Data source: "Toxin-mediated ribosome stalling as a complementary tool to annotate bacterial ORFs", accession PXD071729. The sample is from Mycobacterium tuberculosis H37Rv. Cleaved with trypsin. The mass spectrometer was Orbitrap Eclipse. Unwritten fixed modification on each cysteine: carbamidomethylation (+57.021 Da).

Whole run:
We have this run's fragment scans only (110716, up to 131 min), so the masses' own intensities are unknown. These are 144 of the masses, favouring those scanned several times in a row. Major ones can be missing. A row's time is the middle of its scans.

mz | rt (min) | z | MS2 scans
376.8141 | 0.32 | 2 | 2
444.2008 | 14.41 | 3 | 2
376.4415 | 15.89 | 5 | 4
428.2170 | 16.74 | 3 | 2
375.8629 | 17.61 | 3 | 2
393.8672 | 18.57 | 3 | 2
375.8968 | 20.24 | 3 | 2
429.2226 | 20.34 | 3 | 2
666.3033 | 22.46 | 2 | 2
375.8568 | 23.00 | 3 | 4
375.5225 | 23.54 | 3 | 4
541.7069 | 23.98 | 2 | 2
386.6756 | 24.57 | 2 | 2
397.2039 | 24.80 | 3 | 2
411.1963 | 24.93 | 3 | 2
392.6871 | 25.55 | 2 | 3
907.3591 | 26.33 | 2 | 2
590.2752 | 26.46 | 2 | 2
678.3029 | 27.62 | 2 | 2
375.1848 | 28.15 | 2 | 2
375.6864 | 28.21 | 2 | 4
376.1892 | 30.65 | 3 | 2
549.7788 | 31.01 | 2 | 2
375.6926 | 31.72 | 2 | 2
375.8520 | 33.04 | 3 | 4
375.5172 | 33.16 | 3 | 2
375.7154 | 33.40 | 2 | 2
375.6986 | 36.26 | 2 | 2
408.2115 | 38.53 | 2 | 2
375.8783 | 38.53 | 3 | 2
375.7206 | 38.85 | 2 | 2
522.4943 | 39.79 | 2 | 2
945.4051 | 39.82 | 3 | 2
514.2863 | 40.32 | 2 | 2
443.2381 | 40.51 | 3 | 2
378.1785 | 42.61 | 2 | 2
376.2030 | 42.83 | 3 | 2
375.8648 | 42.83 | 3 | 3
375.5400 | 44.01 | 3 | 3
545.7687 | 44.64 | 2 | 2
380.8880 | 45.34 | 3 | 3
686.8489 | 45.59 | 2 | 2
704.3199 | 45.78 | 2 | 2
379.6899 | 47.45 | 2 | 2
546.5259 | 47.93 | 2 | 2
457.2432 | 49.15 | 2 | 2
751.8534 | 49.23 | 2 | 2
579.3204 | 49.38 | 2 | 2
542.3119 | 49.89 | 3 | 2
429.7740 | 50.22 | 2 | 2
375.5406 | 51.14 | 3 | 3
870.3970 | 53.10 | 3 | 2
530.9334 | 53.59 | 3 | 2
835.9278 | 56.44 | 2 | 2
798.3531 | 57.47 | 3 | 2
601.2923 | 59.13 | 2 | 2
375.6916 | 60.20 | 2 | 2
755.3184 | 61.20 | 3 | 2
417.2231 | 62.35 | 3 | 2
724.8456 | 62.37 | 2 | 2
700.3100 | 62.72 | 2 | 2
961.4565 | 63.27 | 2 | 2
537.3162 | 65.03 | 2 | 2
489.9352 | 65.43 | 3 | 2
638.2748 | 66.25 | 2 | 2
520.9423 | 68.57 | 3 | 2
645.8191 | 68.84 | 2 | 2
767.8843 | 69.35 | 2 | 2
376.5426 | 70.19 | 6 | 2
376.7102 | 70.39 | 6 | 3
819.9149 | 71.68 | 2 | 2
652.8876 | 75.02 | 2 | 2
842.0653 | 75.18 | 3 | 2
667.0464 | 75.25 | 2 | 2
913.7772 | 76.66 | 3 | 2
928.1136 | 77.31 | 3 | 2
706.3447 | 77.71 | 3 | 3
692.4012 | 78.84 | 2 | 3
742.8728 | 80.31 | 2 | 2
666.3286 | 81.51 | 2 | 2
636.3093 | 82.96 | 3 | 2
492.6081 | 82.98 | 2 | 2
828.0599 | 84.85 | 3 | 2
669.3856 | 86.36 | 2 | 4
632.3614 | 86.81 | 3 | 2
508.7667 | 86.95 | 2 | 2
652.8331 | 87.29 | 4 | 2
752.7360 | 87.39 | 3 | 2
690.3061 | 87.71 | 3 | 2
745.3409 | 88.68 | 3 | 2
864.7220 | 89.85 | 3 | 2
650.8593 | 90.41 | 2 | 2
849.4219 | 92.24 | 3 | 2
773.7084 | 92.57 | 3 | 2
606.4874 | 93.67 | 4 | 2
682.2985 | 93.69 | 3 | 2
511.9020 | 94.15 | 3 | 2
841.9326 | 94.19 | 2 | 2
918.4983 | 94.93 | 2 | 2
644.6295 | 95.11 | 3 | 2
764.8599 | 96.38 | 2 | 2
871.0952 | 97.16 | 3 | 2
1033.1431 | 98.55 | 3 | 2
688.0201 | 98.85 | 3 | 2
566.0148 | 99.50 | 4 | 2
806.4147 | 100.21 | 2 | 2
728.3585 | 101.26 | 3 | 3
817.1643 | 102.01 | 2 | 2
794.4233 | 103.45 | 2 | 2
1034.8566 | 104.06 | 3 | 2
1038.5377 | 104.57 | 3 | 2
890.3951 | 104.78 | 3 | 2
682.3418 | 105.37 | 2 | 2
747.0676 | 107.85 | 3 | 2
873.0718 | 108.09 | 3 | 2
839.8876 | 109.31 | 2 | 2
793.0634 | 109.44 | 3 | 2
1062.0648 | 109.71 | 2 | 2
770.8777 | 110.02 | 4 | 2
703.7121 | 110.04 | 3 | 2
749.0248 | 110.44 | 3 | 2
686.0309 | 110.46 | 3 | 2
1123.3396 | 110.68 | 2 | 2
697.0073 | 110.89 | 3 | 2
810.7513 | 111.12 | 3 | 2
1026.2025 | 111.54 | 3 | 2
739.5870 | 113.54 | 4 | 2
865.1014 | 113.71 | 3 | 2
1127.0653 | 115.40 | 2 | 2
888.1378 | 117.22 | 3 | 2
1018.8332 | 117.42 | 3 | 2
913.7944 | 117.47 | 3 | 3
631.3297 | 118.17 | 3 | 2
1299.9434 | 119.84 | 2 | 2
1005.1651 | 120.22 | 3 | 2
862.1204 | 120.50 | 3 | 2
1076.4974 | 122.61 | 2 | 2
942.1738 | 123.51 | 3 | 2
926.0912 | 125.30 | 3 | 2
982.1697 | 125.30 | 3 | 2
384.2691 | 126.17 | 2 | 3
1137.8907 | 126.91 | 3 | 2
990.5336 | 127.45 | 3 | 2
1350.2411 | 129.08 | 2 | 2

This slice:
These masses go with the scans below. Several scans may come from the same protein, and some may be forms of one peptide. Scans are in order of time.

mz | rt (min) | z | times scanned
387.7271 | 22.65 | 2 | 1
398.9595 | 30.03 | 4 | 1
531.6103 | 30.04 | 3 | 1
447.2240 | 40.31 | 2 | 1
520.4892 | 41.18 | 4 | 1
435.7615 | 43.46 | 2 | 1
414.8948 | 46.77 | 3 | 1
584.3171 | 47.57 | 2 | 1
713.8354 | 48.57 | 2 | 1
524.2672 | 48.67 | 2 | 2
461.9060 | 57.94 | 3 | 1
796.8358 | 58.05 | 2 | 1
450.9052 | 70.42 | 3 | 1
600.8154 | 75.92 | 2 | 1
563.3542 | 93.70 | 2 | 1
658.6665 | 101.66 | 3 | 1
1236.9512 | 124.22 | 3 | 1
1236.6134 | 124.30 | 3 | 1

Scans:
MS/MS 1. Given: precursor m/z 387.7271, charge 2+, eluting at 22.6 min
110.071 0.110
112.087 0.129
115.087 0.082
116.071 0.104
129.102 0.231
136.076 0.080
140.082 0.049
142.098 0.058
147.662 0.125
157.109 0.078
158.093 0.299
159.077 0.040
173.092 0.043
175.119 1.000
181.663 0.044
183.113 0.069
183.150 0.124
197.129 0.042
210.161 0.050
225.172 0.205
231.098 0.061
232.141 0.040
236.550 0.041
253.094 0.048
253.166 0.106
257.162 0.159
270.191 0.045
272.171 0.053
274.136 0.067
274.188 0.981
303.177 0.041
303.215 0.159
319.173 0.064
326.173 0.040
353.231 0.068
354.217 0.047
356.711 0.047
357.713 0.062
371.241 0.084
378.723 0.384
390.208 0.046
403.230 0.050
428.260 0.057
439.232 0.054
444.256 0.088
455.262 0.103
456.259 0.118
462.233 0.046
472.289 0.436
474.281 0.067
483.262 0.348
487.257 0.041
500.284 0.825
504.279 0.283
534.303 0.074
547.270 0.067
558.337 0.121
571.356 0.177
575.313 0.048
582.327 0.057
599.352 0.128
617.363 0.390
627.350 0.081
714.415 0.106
Putative peptide: KAGTEIR
Conf.: 95%
Labelled peaks: 112.087 -> immonium R-NH3, 157.109 -> y1-H2O, 158.093 -> y1-NH3, 175.119 -> y1, 183.113 -> b2-NH3, 257.162 -> b3, 270.191 -> y2-H2O, 378.723 -> p-H2O²⁺, 487.257 -> b5, 500.284 -> y4-H2O, 575.313 -> y5, 582.327 -> b6-H2O

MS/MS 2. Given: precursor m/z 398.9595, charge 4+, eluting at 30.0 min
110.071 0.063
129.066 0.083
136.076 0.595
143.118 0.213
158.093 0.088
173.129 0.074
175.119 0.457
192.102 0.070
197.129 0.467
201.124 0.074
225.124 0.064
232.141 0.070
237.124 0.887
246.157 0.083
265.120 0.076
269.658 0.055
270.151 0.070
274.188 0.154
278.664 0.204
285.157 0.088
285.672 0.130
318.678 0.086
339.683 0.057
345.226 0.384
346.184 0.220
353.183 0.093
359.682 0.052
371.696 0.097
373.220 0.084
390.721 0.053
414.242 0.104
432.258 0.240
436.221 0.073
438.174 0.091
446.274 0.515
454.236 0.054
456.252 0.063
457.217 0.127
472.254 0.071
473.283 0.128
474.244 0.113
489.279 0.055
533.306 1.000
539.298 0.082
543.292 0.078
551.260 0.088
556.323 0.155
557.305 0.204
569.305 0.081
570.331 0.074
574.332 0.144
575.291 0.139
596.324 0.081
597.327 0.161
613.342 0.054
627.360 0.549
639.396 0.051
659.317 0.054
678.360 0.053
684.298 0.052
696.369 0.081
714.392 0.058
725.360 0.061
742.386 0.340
Putative peptide: KRGEAAEIYTQNGR
Conf.: 99%
Labelled peaks: 136.076 -> immonium Y, 158.093 -> y1-NH3, 175.119 -> y1, 232.141 -> y2, 346.184 -> y3, 371.696 -> b7²⁺, 457.217 -> y4-NH3, 474.244 -> y4, 575.291 -> y5, 613.342 -> b6, 714.392 -> a7, 725.360 -> b7-NH3, 742.386 -> b7

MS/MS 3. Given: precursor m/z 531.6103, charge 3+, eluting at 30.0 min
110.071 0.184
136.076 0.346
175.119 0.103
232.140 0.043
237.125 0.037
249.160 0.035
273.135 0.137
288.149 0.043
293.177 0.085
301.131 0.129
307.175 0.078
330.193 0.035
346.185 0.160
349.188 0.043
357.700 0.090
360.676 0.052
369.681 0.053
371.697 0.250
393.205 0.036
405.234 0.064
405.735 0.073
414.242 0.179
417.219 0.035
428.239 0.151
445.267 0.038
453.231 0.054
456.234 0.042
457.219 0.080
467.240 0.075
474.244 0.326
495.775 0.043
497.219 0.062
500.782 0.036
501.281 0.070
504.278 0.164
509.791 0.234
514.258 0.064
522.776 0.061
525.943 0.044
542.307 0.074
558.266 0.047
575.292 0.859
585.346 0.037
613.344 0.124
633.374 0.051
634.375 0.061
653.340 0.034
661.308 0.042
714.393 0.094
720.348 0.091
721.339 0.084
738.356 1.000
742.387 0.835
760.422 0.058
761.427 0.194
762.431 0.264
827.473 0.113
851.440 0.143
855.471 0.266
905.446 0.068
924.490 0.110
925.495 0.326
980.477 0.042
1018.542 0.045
Same neutral mass as scan 2, in a different charge state and at about the same time. Recurring here: scan 2's b6, b7, b7²⁺, y1, y2, y3, y4 and y5.
Putative peptide: KRGEAAEIYTQNGR
Conf.: 99%
Labelled peaks: 136.076 -> immonium Y, 175.119 -> y1, 232.140 -> y2, 288.149 -> y5²⁺, 307.175 -> b6²⁺, 346.185 -> y3, 360.676 -> y6-H2O²⁺, 369.681 -> y6²⁺, 371.697 -> b7²⁺, 417.219 -> y7-H2O²⁺, 428.239 -> b8²⁺, 456.234 -> y4-H2O, 457.219 -> y4-NH3, 474.244 -> y4, 542.307 -> b5, 558.266 -> y5-NH3, 575.292 -> y5, 585.346 -> a6, 613.344 -> b6, 714.393 -> a7, 720.348 -> y6-H2O, 738.356 -> y6, 742.387 -> b7, 827.473 -> a8, 851.440 -> y7, 855.471 -> b8, 980.477 -> y8, 1018.542 -> b9

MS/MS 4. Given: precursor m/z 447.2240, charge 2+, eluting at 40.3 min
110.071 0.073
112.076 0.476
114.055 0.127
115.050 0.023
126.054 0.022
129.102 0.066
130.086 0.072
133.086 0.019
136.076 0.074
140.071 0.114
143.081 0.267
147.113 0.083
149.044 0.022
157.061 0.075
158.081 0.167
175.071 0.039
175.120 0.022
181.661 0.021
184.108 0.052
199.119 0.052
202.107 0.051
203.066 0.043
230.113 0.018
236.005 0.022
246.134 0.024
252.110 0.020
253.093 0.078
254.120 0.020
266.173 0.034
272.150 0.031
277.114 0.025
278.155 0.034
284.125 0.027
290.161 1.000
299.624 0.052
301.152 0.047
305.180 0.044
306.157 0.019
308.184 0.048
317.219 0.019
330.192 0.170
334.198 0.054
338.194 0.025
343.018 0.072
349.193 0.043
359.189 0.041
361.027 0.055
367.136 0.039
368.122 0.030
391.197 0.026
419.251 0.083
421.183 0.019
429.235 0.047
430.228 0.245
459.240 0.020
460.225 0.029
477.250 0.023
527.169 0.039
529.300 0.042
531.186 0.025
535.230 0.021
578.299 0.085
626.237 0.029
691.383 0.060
Putative peptide: SDLTQAMK
Conf.: 90%
Labelled peaks: 129.102 -> y1-H2O, 130.086 -> y1-NH3, 147.113 -> y1, 175.071 -> a2, 203.066 -> b2, 278.155 -> y2, 349.193 -> y3, 459.240 -> y4-H2O, 460.225 -> y4-NH3, 477.250 -> y4, 578.299 -> y5, 691.383 -> y6

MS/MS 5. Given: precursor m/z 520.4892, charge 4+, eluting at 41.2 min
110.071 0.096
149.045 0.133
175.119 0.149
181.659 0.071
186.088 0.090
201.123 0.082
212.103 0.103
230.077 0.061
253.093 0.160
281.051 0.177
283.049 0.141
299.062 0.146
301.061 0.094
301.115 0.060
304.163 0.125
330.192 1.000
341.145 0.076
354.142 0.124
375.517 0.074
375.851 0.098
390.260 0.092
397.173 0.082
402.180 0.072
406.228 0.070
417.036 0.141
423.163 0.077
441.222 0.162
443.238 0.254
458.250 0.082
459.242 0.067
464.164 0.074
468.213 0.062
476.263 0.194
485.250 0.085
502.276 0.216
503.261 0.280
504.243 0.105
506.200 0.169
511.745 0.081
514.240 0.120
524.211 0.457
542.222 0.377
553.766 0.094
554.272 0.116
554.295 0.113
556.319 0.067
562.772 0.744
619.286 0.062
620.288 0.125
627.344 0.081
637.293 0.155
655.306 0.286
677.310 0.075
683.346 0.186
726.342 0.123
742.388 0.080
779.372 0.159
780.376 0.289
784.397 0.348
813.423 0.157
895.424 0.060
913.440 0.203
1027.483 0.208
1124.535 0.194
Putative peptide: HDTSTLANDPNETELHER
Conf.: 99%
Labelled peaks: 110.071 -> immonium H, 175.119 -> y1, 186.088 -> int AN, 212.103 -> int PN, 230.077 -> int ND, 253.093 -> b2, 301.115 -> int AND, 304.163 -> y2, 341.145 -> int PNE, 354.142 -> b3, 375.517 -> y9³⁺, 375.851 -> y9³⁺ M+1, 423.163 -> b4-H2O, 441.222 -> y3, 514.240 -> y8²⁺, 524.211 -> b5-H2O, 542.222 -> b5, 553.766 -> y9-H2O²⁺, 554.272 -> y9-H2O²⁺ M+1, 562.772 -> y9²⁺, 620.288 -> y10²⁺, 637.293 -> b6-H2O, 655.306 -> b6, 677.310 -> y11²⁺, 683.346 -> y5, 726.342 -> b7, 784.397 -> y6, 895.424 -> y7-H2O, 913.440 -> y7, 1027.483 -> y8, 1124.535 -> y9
Apparently also in the isolation window: EVADALPNGR, 2+, precursor 521.27. Ions: 443.238 -> y4, 556.319 -> y5, 742.388 -> y7, 813.423 -> y8

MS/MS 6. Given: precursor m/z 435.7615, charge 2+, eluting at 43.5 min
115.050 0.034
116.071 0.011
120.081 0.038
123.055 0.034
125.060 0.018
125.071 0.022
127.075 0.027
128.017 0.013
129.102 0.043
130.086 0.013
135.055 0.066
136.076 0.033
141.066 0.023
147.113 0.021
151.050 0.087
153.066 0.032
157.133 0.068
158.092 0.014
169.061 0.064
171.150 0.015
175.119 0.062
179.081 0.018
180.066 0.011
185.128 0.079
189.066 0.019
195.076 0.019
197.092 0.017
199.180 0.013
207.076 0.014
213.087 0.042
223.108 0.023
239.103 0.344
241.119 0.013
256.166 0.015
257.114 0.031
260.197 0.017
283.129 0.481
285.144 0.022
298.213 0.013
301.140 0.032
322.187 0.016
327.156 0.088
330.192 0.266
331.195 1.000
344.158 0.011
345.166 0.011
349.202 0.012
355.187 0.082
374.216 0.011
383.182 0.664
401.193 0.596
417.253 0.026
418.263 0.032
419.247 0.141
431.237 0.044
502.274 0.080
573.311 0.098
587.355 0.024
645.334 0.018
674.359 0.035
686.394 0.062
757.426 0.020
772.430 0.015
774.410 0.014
Putative peptide: LALAAGAGAR
Conf.: 90%
Labelled peaks: 157.133 -> a2, 158.092 -> y1-NH3, 175.119 -> y1, 185.128 -> b2, 298.213 -> b3, 374.216 -> y4, 431.237 -> y5, 502.274 -> y6, 573.311 -> y7, 686.394 -> y8, 757.426 -> y9

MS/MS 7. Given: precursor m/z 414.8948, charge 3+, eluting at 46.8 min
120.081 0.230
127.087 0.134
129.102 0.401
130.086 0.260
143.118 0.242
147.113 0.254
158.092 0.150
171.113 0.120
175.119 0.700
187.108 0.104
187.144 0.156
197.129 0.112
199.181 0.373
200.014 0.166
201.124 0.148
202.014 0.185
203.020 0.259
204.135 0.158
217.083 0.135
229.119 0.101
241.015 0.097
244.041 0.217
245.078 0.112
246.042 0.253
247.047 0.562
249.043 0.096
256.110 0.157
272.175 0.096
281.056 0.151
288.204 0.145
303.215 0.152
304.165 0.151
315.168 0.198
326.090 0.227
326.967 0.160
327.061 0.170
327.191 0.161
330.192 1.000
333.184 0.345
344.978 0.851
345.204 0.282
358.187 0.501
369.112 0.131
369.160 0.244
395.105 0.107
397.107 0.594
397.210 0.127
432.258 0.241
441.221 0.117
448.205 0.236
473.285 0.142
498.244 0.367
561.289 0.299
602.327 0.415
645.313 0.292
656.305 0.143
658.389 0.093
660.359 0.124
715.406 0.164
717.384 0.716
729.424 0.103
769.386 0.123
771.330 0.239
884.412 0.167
Putative peptide: no reliable match

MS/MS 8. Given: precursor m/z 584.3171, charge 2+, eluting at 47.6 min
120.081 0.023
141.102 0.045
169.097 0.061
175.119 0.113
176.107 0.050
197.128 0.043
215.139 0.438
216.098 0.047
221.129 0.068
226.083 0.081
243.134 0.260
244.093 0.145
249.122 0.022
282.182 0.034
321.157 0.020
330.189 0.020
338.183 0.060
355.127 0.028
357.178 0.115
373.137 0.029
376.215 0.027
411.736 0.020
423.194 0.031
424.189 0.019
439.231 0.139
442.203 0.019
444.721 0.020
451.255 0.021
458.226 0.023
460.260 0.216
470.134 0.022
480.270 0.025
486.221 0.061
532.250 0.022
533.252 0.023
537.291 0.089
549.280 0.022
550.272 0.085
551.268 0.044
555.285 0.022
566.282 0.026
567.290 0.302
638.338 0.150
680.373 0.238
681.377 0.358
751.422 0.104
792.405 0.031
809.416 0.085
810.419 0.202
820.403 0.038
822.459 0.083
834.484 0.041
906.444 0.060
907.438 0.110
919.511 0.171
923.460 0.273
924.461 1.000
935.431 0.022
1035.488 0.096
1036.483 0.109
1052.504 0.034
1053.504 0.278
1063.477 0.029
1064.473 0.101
Putative peptide: FTPALTGPHAR
Conf.: 99%
Labelled peaks: 120.081 -> immonium F, 175.119 -> y1, 221.129 -> a2, 249.122 -> b2, 376.215 -> y7²⁺, 411.736 -> y8²⁺, 451.255 -> y9-H2O²⁺, 460.260 -> y9²⁺, 480.270 -> y4, 537.291 -> y5, 638.338 -> y6, 751.422 -> y7, 822.459 -> y8, 919.511 -> y9

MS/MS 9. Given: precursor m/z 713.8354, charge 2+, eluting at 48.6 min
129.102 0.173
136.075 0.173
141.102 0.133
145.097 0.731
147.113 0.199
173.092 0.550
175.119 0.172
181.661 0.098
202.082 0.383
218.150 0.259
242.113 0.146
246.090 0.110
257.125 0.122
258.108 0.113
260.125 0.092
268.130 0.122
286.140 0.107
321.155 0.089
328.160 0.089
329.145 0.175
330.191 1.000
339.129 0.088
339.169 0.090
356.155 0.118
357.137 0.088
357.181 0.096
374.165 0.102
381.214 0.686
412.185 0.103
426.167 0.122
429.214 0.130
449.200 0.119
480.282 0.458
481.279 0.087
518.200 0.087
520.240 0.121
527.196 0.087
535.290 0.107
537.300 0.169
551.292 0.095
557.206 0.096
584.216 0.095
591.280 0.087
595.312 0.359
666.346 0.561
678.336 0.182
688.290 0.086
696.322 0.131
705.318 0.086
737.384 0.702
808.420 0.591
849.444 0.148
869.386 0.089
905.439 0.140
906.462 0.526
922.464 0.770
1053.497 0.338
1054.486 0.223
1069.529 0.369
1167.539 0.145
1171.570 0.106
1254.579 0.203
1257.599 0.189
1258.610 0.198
Putative peptide: TASNMNAAADVYAK
Conf.: 99%
Labelled peaks: 129.102 -> y1-H2O, 136.075 -> immonium Y, 145.097 -> a2, 147.113 -> y1, 173.092 -> b2, 202.082 -> int SN, 218.150 -> y2, 242.113 -> b3-H2O, 246.090 -> int NM, 257.125 -> int NAA, 258.108 -> int AAD, 260.125 -> b3, 286.140 -> int ADV, 328.160 -> int NAAA, 329.145 -> int AAAD, 356.155 -> b4-H2O, 357.137 -> b4-NH3, 374.165 -> b4, 381.214 -> y3, 449.200 -> int ADVY, 480.282 -> y4, 595.312 -> y5, 666.346 -> y6, 705.318 -> p-NH3²⁺, 737.384 -> y7, 808.420 -> y8, 905.439 -> y9-NH3, 922.464 -> y9, 1053.497 -> y10, 1167.539 -> y11, 1254.579 -> y12
Apparently also in the isolation window: APSTYGGGLSVSSSR, 2+, precursor 713.35. Ions: 175.119 -> y1, 520.240 -> b5, 849.444 -> y9, 906.462 -> y10, 1069.529 -> y11, 1257.599 -> y13

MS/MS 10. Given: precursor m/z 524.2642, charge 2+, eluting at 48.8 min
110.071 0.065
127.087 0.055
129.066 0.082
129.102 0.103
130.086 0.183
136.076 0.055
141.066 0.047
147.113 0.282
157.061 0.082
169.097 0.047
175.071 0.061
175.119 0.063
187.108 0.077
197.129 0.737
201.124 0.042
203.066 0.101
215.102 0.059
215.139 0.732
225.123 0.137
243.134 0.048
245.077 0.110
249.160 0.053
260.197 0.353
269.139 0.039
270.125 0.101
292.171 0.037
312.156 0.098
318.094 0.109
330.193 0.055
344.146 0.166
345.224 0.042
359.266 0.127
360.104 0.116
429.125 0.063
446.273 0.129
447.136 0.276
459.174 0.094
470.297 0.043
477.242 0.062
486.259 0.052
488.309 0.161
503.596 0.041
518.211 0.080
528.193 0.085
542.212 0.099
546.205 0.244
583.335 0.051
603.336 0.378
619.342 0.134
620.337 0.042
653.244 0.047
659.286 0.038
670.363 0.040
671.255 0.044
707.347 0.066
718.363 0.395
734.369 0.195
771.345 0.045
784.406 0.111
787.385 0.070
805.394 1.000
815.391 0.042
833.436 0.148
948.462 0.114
Putative peptide: ELSDDEVIK
Conf.: 99%
Labelled peaks: 129.102 -> y1-H2O, 130.086 -> y1-NH3, 147.113 -> y1, 175.071 -> int SD-CO, 201.124 -> int LS, 203.066 -> int SD, 215.139 -> a2, 225.123 -> b2-H2O, 243.134 -> b2, 245.077 -> int DE, 260.197 -> y2, 312.156 -> b3-H2O, 318.094 -> int SDD, 344.146 -> int DEV, 359.266 -> y3, 360.104 -> int DDE, 447.136 -> int SDDE, 459.174 -> int DDEV, 470.297 -> y4-H2O, 488.309 -> y4, 542.212 -> b5-H2O, 603.336 -> y5, 671.255 -> b6-H2O, 718.363 -> y6, 787.385 -> y7-H2O, 805.394 -> y7
Apparently also in the isolation window: VDVDTEITR, 2+, precursor 524.27. Ions: 175.119 -> y1, 215.102 -> b2, 619.342 -> y5, 659.286 -> b6, 734.369 -> y6, 833.436 -> y7, 948.462 -> y8

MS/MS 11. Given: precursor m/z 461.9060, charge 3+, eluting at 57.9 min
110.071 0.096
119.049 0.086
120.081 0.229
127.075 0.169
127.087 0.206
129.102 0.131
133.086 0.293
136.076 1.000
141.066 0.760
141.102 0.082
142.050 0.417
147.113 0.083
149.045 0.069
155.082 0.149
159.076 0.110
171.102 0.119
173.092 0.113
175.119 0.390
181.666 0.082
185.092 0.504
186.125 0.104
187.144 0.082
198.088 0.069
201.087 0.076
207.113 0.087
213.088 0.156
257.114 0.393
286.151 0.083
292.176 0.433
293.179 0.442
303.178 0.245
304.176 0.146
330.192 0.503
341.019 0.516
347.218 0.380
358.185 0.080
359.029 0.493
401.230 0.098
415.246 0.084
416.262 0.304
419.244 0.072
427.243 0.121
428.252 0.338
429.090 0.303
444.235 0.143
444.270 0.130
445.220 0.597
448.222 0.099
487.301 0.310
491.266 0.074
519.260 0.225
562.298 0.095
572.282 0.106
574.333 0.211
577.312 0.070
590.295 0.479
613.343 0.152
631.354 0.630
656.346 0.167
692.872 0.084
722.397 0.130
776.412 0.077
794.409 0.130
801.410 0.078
Putative peptide: KGDFAAYGSALQR
Conf.: 99%
Labelled peaks: 120.081 -> immonium F, 136.076 -> immonium Y, 175.119 -> y1, 186.125 -> b2, 286.151 -> y2-NH3, 303.178 -> y2, 416.262 -> y3, 448.222 -> b4, 487.301 -> y4, 491.266 -> a5, 519.260 -> b5, 562.298 -> a6, 572.282 -> b6-H2O, 574.333 -> y5, 590.295 -> b6, 613.343 -> y6-H2O, 631.354 -> y6, 776.412 -> y7-H2O, 794.409 -> y7

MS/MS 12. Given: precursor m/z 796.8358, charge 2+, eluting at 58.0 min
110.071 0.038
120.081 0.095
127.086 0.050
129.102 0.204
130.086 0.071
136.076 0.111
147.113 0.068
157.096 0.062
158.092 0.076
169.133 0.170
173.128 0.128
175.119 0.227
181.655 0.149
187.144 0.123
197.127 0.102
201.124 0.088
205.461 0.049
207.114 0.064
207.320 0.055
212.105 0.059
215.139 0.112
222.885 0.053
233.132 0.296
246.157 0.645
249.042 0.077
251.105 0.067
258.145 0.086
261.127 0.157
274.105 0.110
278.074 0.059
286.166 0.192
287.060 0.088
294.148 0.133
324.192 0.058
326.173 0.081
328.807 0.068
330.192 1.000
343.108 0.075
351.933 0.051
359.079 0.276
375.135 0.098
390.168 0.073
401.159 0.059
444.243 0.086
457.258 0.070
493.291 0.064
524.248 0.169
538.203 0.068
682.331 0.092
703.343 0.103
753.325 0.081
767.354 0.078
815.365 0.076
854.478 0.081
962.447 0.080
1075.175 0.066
Putative peptide: M[Oxidation]LESDAYCVDVM[Oxidation]K
Conf.: 90%
Labelled peaks: 129.102 -> y1-H2O, 130.086 -> y1-NH3, 136.076 -> immonium Y, 147.113 -> y1, 197.127 -> b2-CH4SO, 233.132 -> a2, 261.127 -> b2, 294.148 -> y2, 326.173 -> b3-CH4SO, 390.168 -> b3, 444.243 -> y4-CH4SO, 703.343 -> y6-CH4SO, 767.354 -> y6

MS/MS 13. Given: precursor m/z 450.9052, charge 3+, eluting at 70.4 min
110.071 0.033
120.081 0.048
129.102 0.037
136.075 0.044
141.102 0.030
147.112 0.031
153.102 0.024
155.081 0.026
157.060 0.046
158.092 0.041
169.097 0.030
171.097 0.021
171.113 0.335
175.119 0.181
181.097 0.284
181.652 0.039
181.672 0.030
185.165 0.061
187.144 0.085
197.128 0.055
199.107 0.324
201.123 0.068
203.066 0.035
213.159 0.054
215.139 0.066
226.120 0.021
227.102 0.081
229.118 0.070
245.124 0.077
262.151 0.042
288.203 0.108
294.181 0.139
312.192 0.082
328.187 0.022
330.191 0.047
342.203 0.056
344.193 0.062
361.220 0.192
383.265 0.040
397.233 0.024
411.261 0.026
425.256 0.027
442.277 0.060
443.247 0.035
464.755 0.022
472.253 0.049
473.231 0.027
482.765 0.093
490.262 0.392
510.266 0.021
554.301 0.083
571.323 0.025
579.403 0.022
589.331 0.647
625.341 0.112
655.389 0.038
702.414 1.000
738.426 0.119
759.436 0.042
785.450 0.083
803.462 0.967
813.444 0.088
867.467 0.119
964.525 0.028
Putative peptide: SDIAPELAEHLR
Conf.: 90%
Labelled peaks: 110.071 -> immonium H, 158.092 -> y1-NH3, 175.119 -> y1, 203.066 -> b2, 288.203 -> y2, 425.256 -> y3, 482.765 -> y8²⁺, 554.301 -> y4, 625.341 -> y5, 738.426 -> y6, 867.467 -> y7, 964.525 -> y8

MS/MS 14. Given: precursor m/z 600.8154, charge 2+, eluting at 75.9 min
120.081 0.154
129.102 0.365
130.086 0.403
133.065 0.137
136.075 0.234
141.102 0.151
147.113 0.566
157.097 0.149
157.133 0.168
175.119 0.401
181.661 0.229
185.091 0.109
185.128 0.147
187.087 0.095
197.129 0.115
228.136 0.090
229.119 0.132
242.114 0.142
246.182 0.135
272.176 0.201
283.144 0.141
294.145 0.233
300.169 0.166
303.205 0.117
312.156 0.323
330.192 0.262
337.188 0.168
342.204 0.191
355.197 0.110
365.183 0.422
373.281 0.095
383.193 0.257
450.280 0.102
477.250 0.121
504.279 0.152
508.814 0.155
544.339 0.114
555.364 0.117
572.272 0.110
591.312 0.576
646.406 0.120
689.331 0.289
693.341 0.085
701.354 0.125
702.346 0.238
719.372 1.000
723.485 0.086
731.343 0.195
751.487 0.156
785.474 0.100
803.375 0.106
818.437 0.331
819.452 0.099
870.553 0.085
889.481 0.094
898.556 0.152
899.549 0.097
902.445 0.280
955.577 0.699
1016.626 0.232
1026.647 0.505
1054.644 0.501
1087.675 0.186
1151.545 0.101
Putative peptide: [Gln->pyro-Glu]-QISAVQSSLER
Conf.: 99%
Labelled peaks: 175.119 -> y1, 197.129 -> a2, 294.145 -> b3-H2O, 312.156 -> b3, 355.197 -> a4, 365.183 -> b4-H2O, 383.193 -> b4, 504.279 -> y4, 591.312 -> y5, 701.354 -> y6-H2O, 702.346 -> y6-NH3, 719.372 -> y6, 818.437 -> y7, 889.481 -> y8
Apparently also in the isolation window: LATLRPVFGVK, 2+, precursor 600.88. Ions: 147.113 -> y1, 185.128 -> b2, 246.182 -> y2, 303.205 -> y3, 555.364 -> b5, 751.487 -> b7, 898.556 -> b8, 955.577 -> b9, 1016.626 -> y9, 1054.644 -> b10

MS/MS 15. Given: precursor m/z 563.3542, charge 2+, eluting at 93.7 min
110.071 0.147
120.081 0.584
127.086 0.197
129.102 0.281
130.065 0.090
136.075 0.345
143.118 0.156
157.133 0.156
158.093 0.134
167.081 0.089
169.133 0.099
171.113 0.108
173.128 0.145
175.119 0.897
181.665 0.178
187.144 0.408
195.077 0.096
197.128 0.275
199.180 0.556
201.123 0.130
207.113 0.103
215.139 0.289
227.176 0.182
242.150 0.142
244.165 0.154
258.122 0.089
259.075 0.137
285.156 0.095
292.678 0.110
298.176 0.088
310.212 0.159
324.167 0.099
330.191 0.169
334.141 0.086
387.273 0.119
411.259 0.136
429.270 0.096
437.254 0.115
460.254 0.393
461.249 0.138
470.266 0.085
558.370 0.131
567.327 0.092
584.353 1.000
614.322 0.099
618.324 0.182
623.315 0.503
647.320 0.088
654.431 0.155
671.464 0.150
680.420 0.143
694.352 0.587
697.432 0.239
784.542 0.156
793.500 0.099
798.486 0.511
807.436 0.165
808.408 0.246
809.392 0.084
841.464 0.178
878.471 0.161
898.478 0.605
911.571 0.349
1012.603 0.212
Putative peptide: ITLTLPAIQR
Conf.: 99%
Labelled peaks: 158.093 -> y1-NH3, 175.119 -> y1, 187.144 -> a2, 197.128 -> b2-H2O, 215.139 -> b2, 292.678 -> y5²⁺, 310.212 -> b3-H2O, 411.259 -> b4-H2O, 429.270 -> b4, 470.266 -> y4-NH3, 567.327 -> y5-NH3, 584.353 -> y5, 680.420 -> y6-NH3, 697.432 -> y6, 798.486 -> y7, 911.571 -> y8, 1012.603 -> y9

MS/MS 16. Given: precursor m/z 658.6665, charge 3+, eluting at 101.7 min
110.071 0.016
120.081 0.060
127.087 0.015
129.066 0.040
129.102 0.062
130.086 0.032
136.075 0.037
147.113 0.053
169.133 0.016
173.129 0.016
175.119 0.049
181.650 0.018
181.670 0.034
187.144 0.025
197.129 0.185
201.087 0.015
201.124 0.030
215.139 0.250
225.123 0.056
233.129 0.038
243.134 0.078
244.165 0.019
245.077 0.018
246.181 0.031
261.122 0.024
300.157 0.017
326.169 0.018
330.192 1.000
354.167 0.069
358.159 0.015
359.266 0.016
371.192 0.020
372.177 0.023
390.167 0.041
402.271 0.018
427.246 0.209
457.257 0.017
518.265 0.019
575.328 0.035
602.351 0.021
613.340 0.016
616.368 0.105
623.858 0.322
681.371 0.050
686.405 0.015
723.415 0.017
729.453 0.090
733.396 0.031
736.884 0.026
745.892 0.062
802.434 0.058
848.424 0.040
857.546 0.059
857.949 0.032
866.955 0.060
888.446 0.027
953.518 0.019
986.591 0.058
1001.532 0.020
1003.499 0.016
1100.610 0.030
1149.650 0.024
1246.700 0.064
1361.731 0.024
Putative peptide: ADLTGGLAEANLDMAELAAK
Conf.: 90%
Labelled peaks: 129.102 -> y1-H2O, 130.086 -> y1-NH3, 147.113 -> y1, 201.124 -> y2-NH3, 300.157 -> b3, 402.271 -> y4, 602.351 -> y6, 733.396 -> y7, 848.424 -> y8
Apparently also in the isolation window: EIELEDPYEKIGAELVK, 3+, precursor 659.01. Ions: 243.134 -> b2, 246.181 -> y2, 359.266 -> y3, 372.177 -> b3, 616.368 -> y6, 729.453 -> y7, 857.546 -> y8, 986.591 -> y9, 1149.650 -> y10, 1246.700 -> y11, 1361.731 -> y12

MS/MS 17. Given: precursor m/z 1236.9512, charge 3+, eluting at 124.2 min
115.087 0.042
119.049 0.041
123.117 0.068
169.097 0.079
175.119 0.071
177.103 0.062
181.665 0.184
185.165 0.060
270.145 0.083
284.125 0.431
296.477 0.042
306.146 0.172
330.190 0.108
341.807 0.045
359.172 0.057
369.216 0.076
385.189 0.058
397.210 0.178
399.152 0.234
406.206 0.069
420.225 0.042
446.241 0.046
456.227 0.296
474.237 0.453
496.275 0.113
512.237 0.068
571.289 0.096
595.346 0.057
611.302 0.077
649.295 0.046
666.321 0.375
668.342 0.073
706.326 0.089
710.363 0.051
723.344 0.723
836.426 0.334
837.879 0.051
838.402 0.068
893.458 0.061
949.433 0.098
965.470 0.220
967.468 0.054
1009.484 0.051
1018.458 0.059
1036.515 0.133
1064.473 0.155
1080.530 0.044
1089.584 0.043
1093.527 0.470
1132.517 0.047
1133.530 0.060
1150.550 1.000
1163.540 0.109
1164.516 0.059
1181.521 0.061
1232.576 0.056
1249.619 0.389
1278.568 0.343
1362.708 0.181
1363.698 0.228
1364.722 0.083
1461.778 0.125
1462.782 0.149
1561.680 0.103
Putative peptide: GFTPAPPPQWDDLDVDPADLVVIVGGAEIGPYGSSR via the M+1 peak
Conf.: 90%
Labelled peaks: 169.097 -> int PA, 175.119 -> y1, 177.103 -> a2, 270.145 -> int TPA, 284.125 -> int DPA, 306.146 -> b3, 385.189 -> b4-H2O, 397.210 -> int PADL, 399.152 -> int DPAD, 406.206 -> y4, 420.225 -> int PPPQ, 446.241 -> a5, 456.227 -> b5-H2O, 474.237 -> b5, 496.275 -> int PADLV, 571.289 -> b6, 595.346 -> int PADLVV, 649.295 -> y6-NH3, 666.321 -> y6, 668.342 -> b7, 723.344 -> y7, 836.426 -> y8, 893.458 -> b9, 965.470 -> y9, 1036.515 -> y10, 1093.527 -> y11, 1133.530 -> y12-NH3, 1150.550 -> y12, 1249.619 -> y13, 1362.708 -> y14, 1461.778 -> y15, 1462.782 -> y15 M+1

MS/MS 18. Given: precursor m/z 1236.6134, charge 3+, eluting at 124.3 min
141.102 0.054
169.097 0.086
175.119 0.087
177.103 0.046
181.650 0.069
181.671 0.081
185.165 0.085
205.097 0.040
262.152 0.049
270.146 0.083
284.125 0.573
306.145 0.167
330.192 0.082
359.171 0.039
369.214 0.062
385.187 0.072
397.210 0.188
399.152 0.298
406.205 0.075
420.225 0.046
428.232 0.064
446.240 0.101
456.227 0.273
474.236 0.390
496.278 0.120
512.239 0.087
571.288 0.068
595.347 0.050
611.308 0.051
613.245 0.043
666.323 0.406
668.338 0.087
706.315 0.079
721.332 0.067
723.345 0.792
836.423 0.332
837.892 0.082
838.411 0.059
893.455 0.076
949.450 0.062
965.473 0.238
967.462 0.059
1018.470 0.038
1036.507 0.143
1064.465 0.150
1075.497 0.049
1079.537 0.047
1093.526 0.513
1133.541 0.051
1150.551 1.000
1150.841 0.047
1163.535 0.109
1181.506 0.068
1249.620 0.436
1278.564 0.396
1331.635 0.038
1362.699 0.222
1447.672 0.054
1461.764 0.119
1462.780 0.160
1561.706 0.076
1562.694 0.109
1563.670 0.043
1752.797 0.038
Putative peptide: GFTPAPPPQWDDLDVDPADLVVIVGGAEIGPYGSSR
Conf.: 99%
Labelled peaks: 141.102 -> int PA-CO, 169.097 -> int PA, 175.119 -> y1, 177.103 -> a2, 205.097 -> b2, 262.152 -> y2, 270.146 -> int TPA, 284.125 -> int DPA, 306.145 -> b3, 385.187 -> b4-H2O, 397.210 -> int PADL, 399.152 -> int DPAD, 406.205 -> y4, 420.225 -> int PPPQ, 446.240 -> a5, 456.227 -> b5-H2O, 474.236 -> b5, 496.278 -> int PADLV, 571.288 -> b6, 595.347 -> int PADLVV, 666.323 -> y6, 668.338 -> b7, 706.315 -> y7-NH3, 721.332 -> int PPPQWD, 723.345 -> y7, 836.423 -> y8, 893.455 -> b9, 965.473 -> y9, 1036.507 -> y10, 1079.537 -> b10, 1093.526 -> y11, 1150.551 -> y12, 1249.620 -> y13, 1362.699 -> y14, 1461.764 -> y15, 1462.780 -> y15 M+1

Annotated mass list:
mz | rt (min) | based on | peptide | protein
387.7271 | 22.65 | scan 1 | KAGTEIR | fas
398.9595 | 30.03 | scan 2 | KRGEAAEIYTQNGR | Conserved protein (I6X831)
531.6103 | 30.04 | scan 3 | KRGEAAEIYTQNGR | Conserved protein (I6X831)
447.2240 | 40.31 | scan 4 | SDLTQAMK | Conserved protein (I6X831)
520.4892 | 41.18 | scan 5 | HDTSTLANDPNETELHER | fas
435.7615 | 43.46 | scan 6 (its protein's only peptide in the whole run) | LALAAGAGAR | murT (rests on one peptide)
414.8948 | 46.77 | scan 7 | unknown | -
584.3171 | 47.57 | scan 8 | FTPALTGPHAR | csoR
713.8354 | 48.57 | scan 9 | TASNMNAAADVYAK | espJ
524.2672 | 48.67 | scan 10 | ELSDDEVIK | Conserved protein (I6X831)
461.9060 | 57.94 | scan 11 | KGDFAAYGSALQR | Rv3193c
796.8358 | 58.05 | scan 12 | M[Oxidation]LESDAYCVDVM[Oxidation]K | csoR
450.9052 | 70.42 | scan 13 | SDIAPELAEHLR | Rv3193c
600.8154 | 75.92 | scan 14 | [Gln->pyro-Glu]-QISAVQSSLER | csoR
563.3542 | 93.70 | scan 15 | ITLTLPAIQR | pgl
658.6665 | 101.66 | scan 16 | ADLTGGLAEANLDMAELAAK | fas
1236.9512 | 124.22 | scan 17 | GFTPAPPPQWDDLDVDPADLVVIVGGAEIGPYGSSR via the M+1 peak | fas
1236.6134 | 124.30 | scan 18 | GFTPAPPPQWDDLDVDPADLVVIVGGAEIGPYGSSR | fas

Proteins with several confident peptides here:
- Scans 1, 5, 16, 17 and 18: 4 peptides of Probable fatty acid synthase Fas (Fatty acid synthetase) (fas, P95029). These scans cover residues 2372-2391, 2421-2456, 2584-2590 and 2872-2889 of its 3069 residues.
- Scans 2, 3, 4 and 10: 3 peptides of Conserved protein (Rv3688c, I6X831). These scans cover residues 10-17, 46-54 and 62-75 of its 154 residues.
- Scans 8, 12 and 14: 3 peptides of Copper-sensing transcriptional repressor CsoR (csoR, P9WP49). These scans cover residues 29-52 and 88-98 of its 119 residues.
- Scans 11 and 13: 2 peptides of UPF0182 protein Rv3193c (Rv3193c, P9WFL3). These scans cover residues 686-697 and 968-980 of its 992 residues.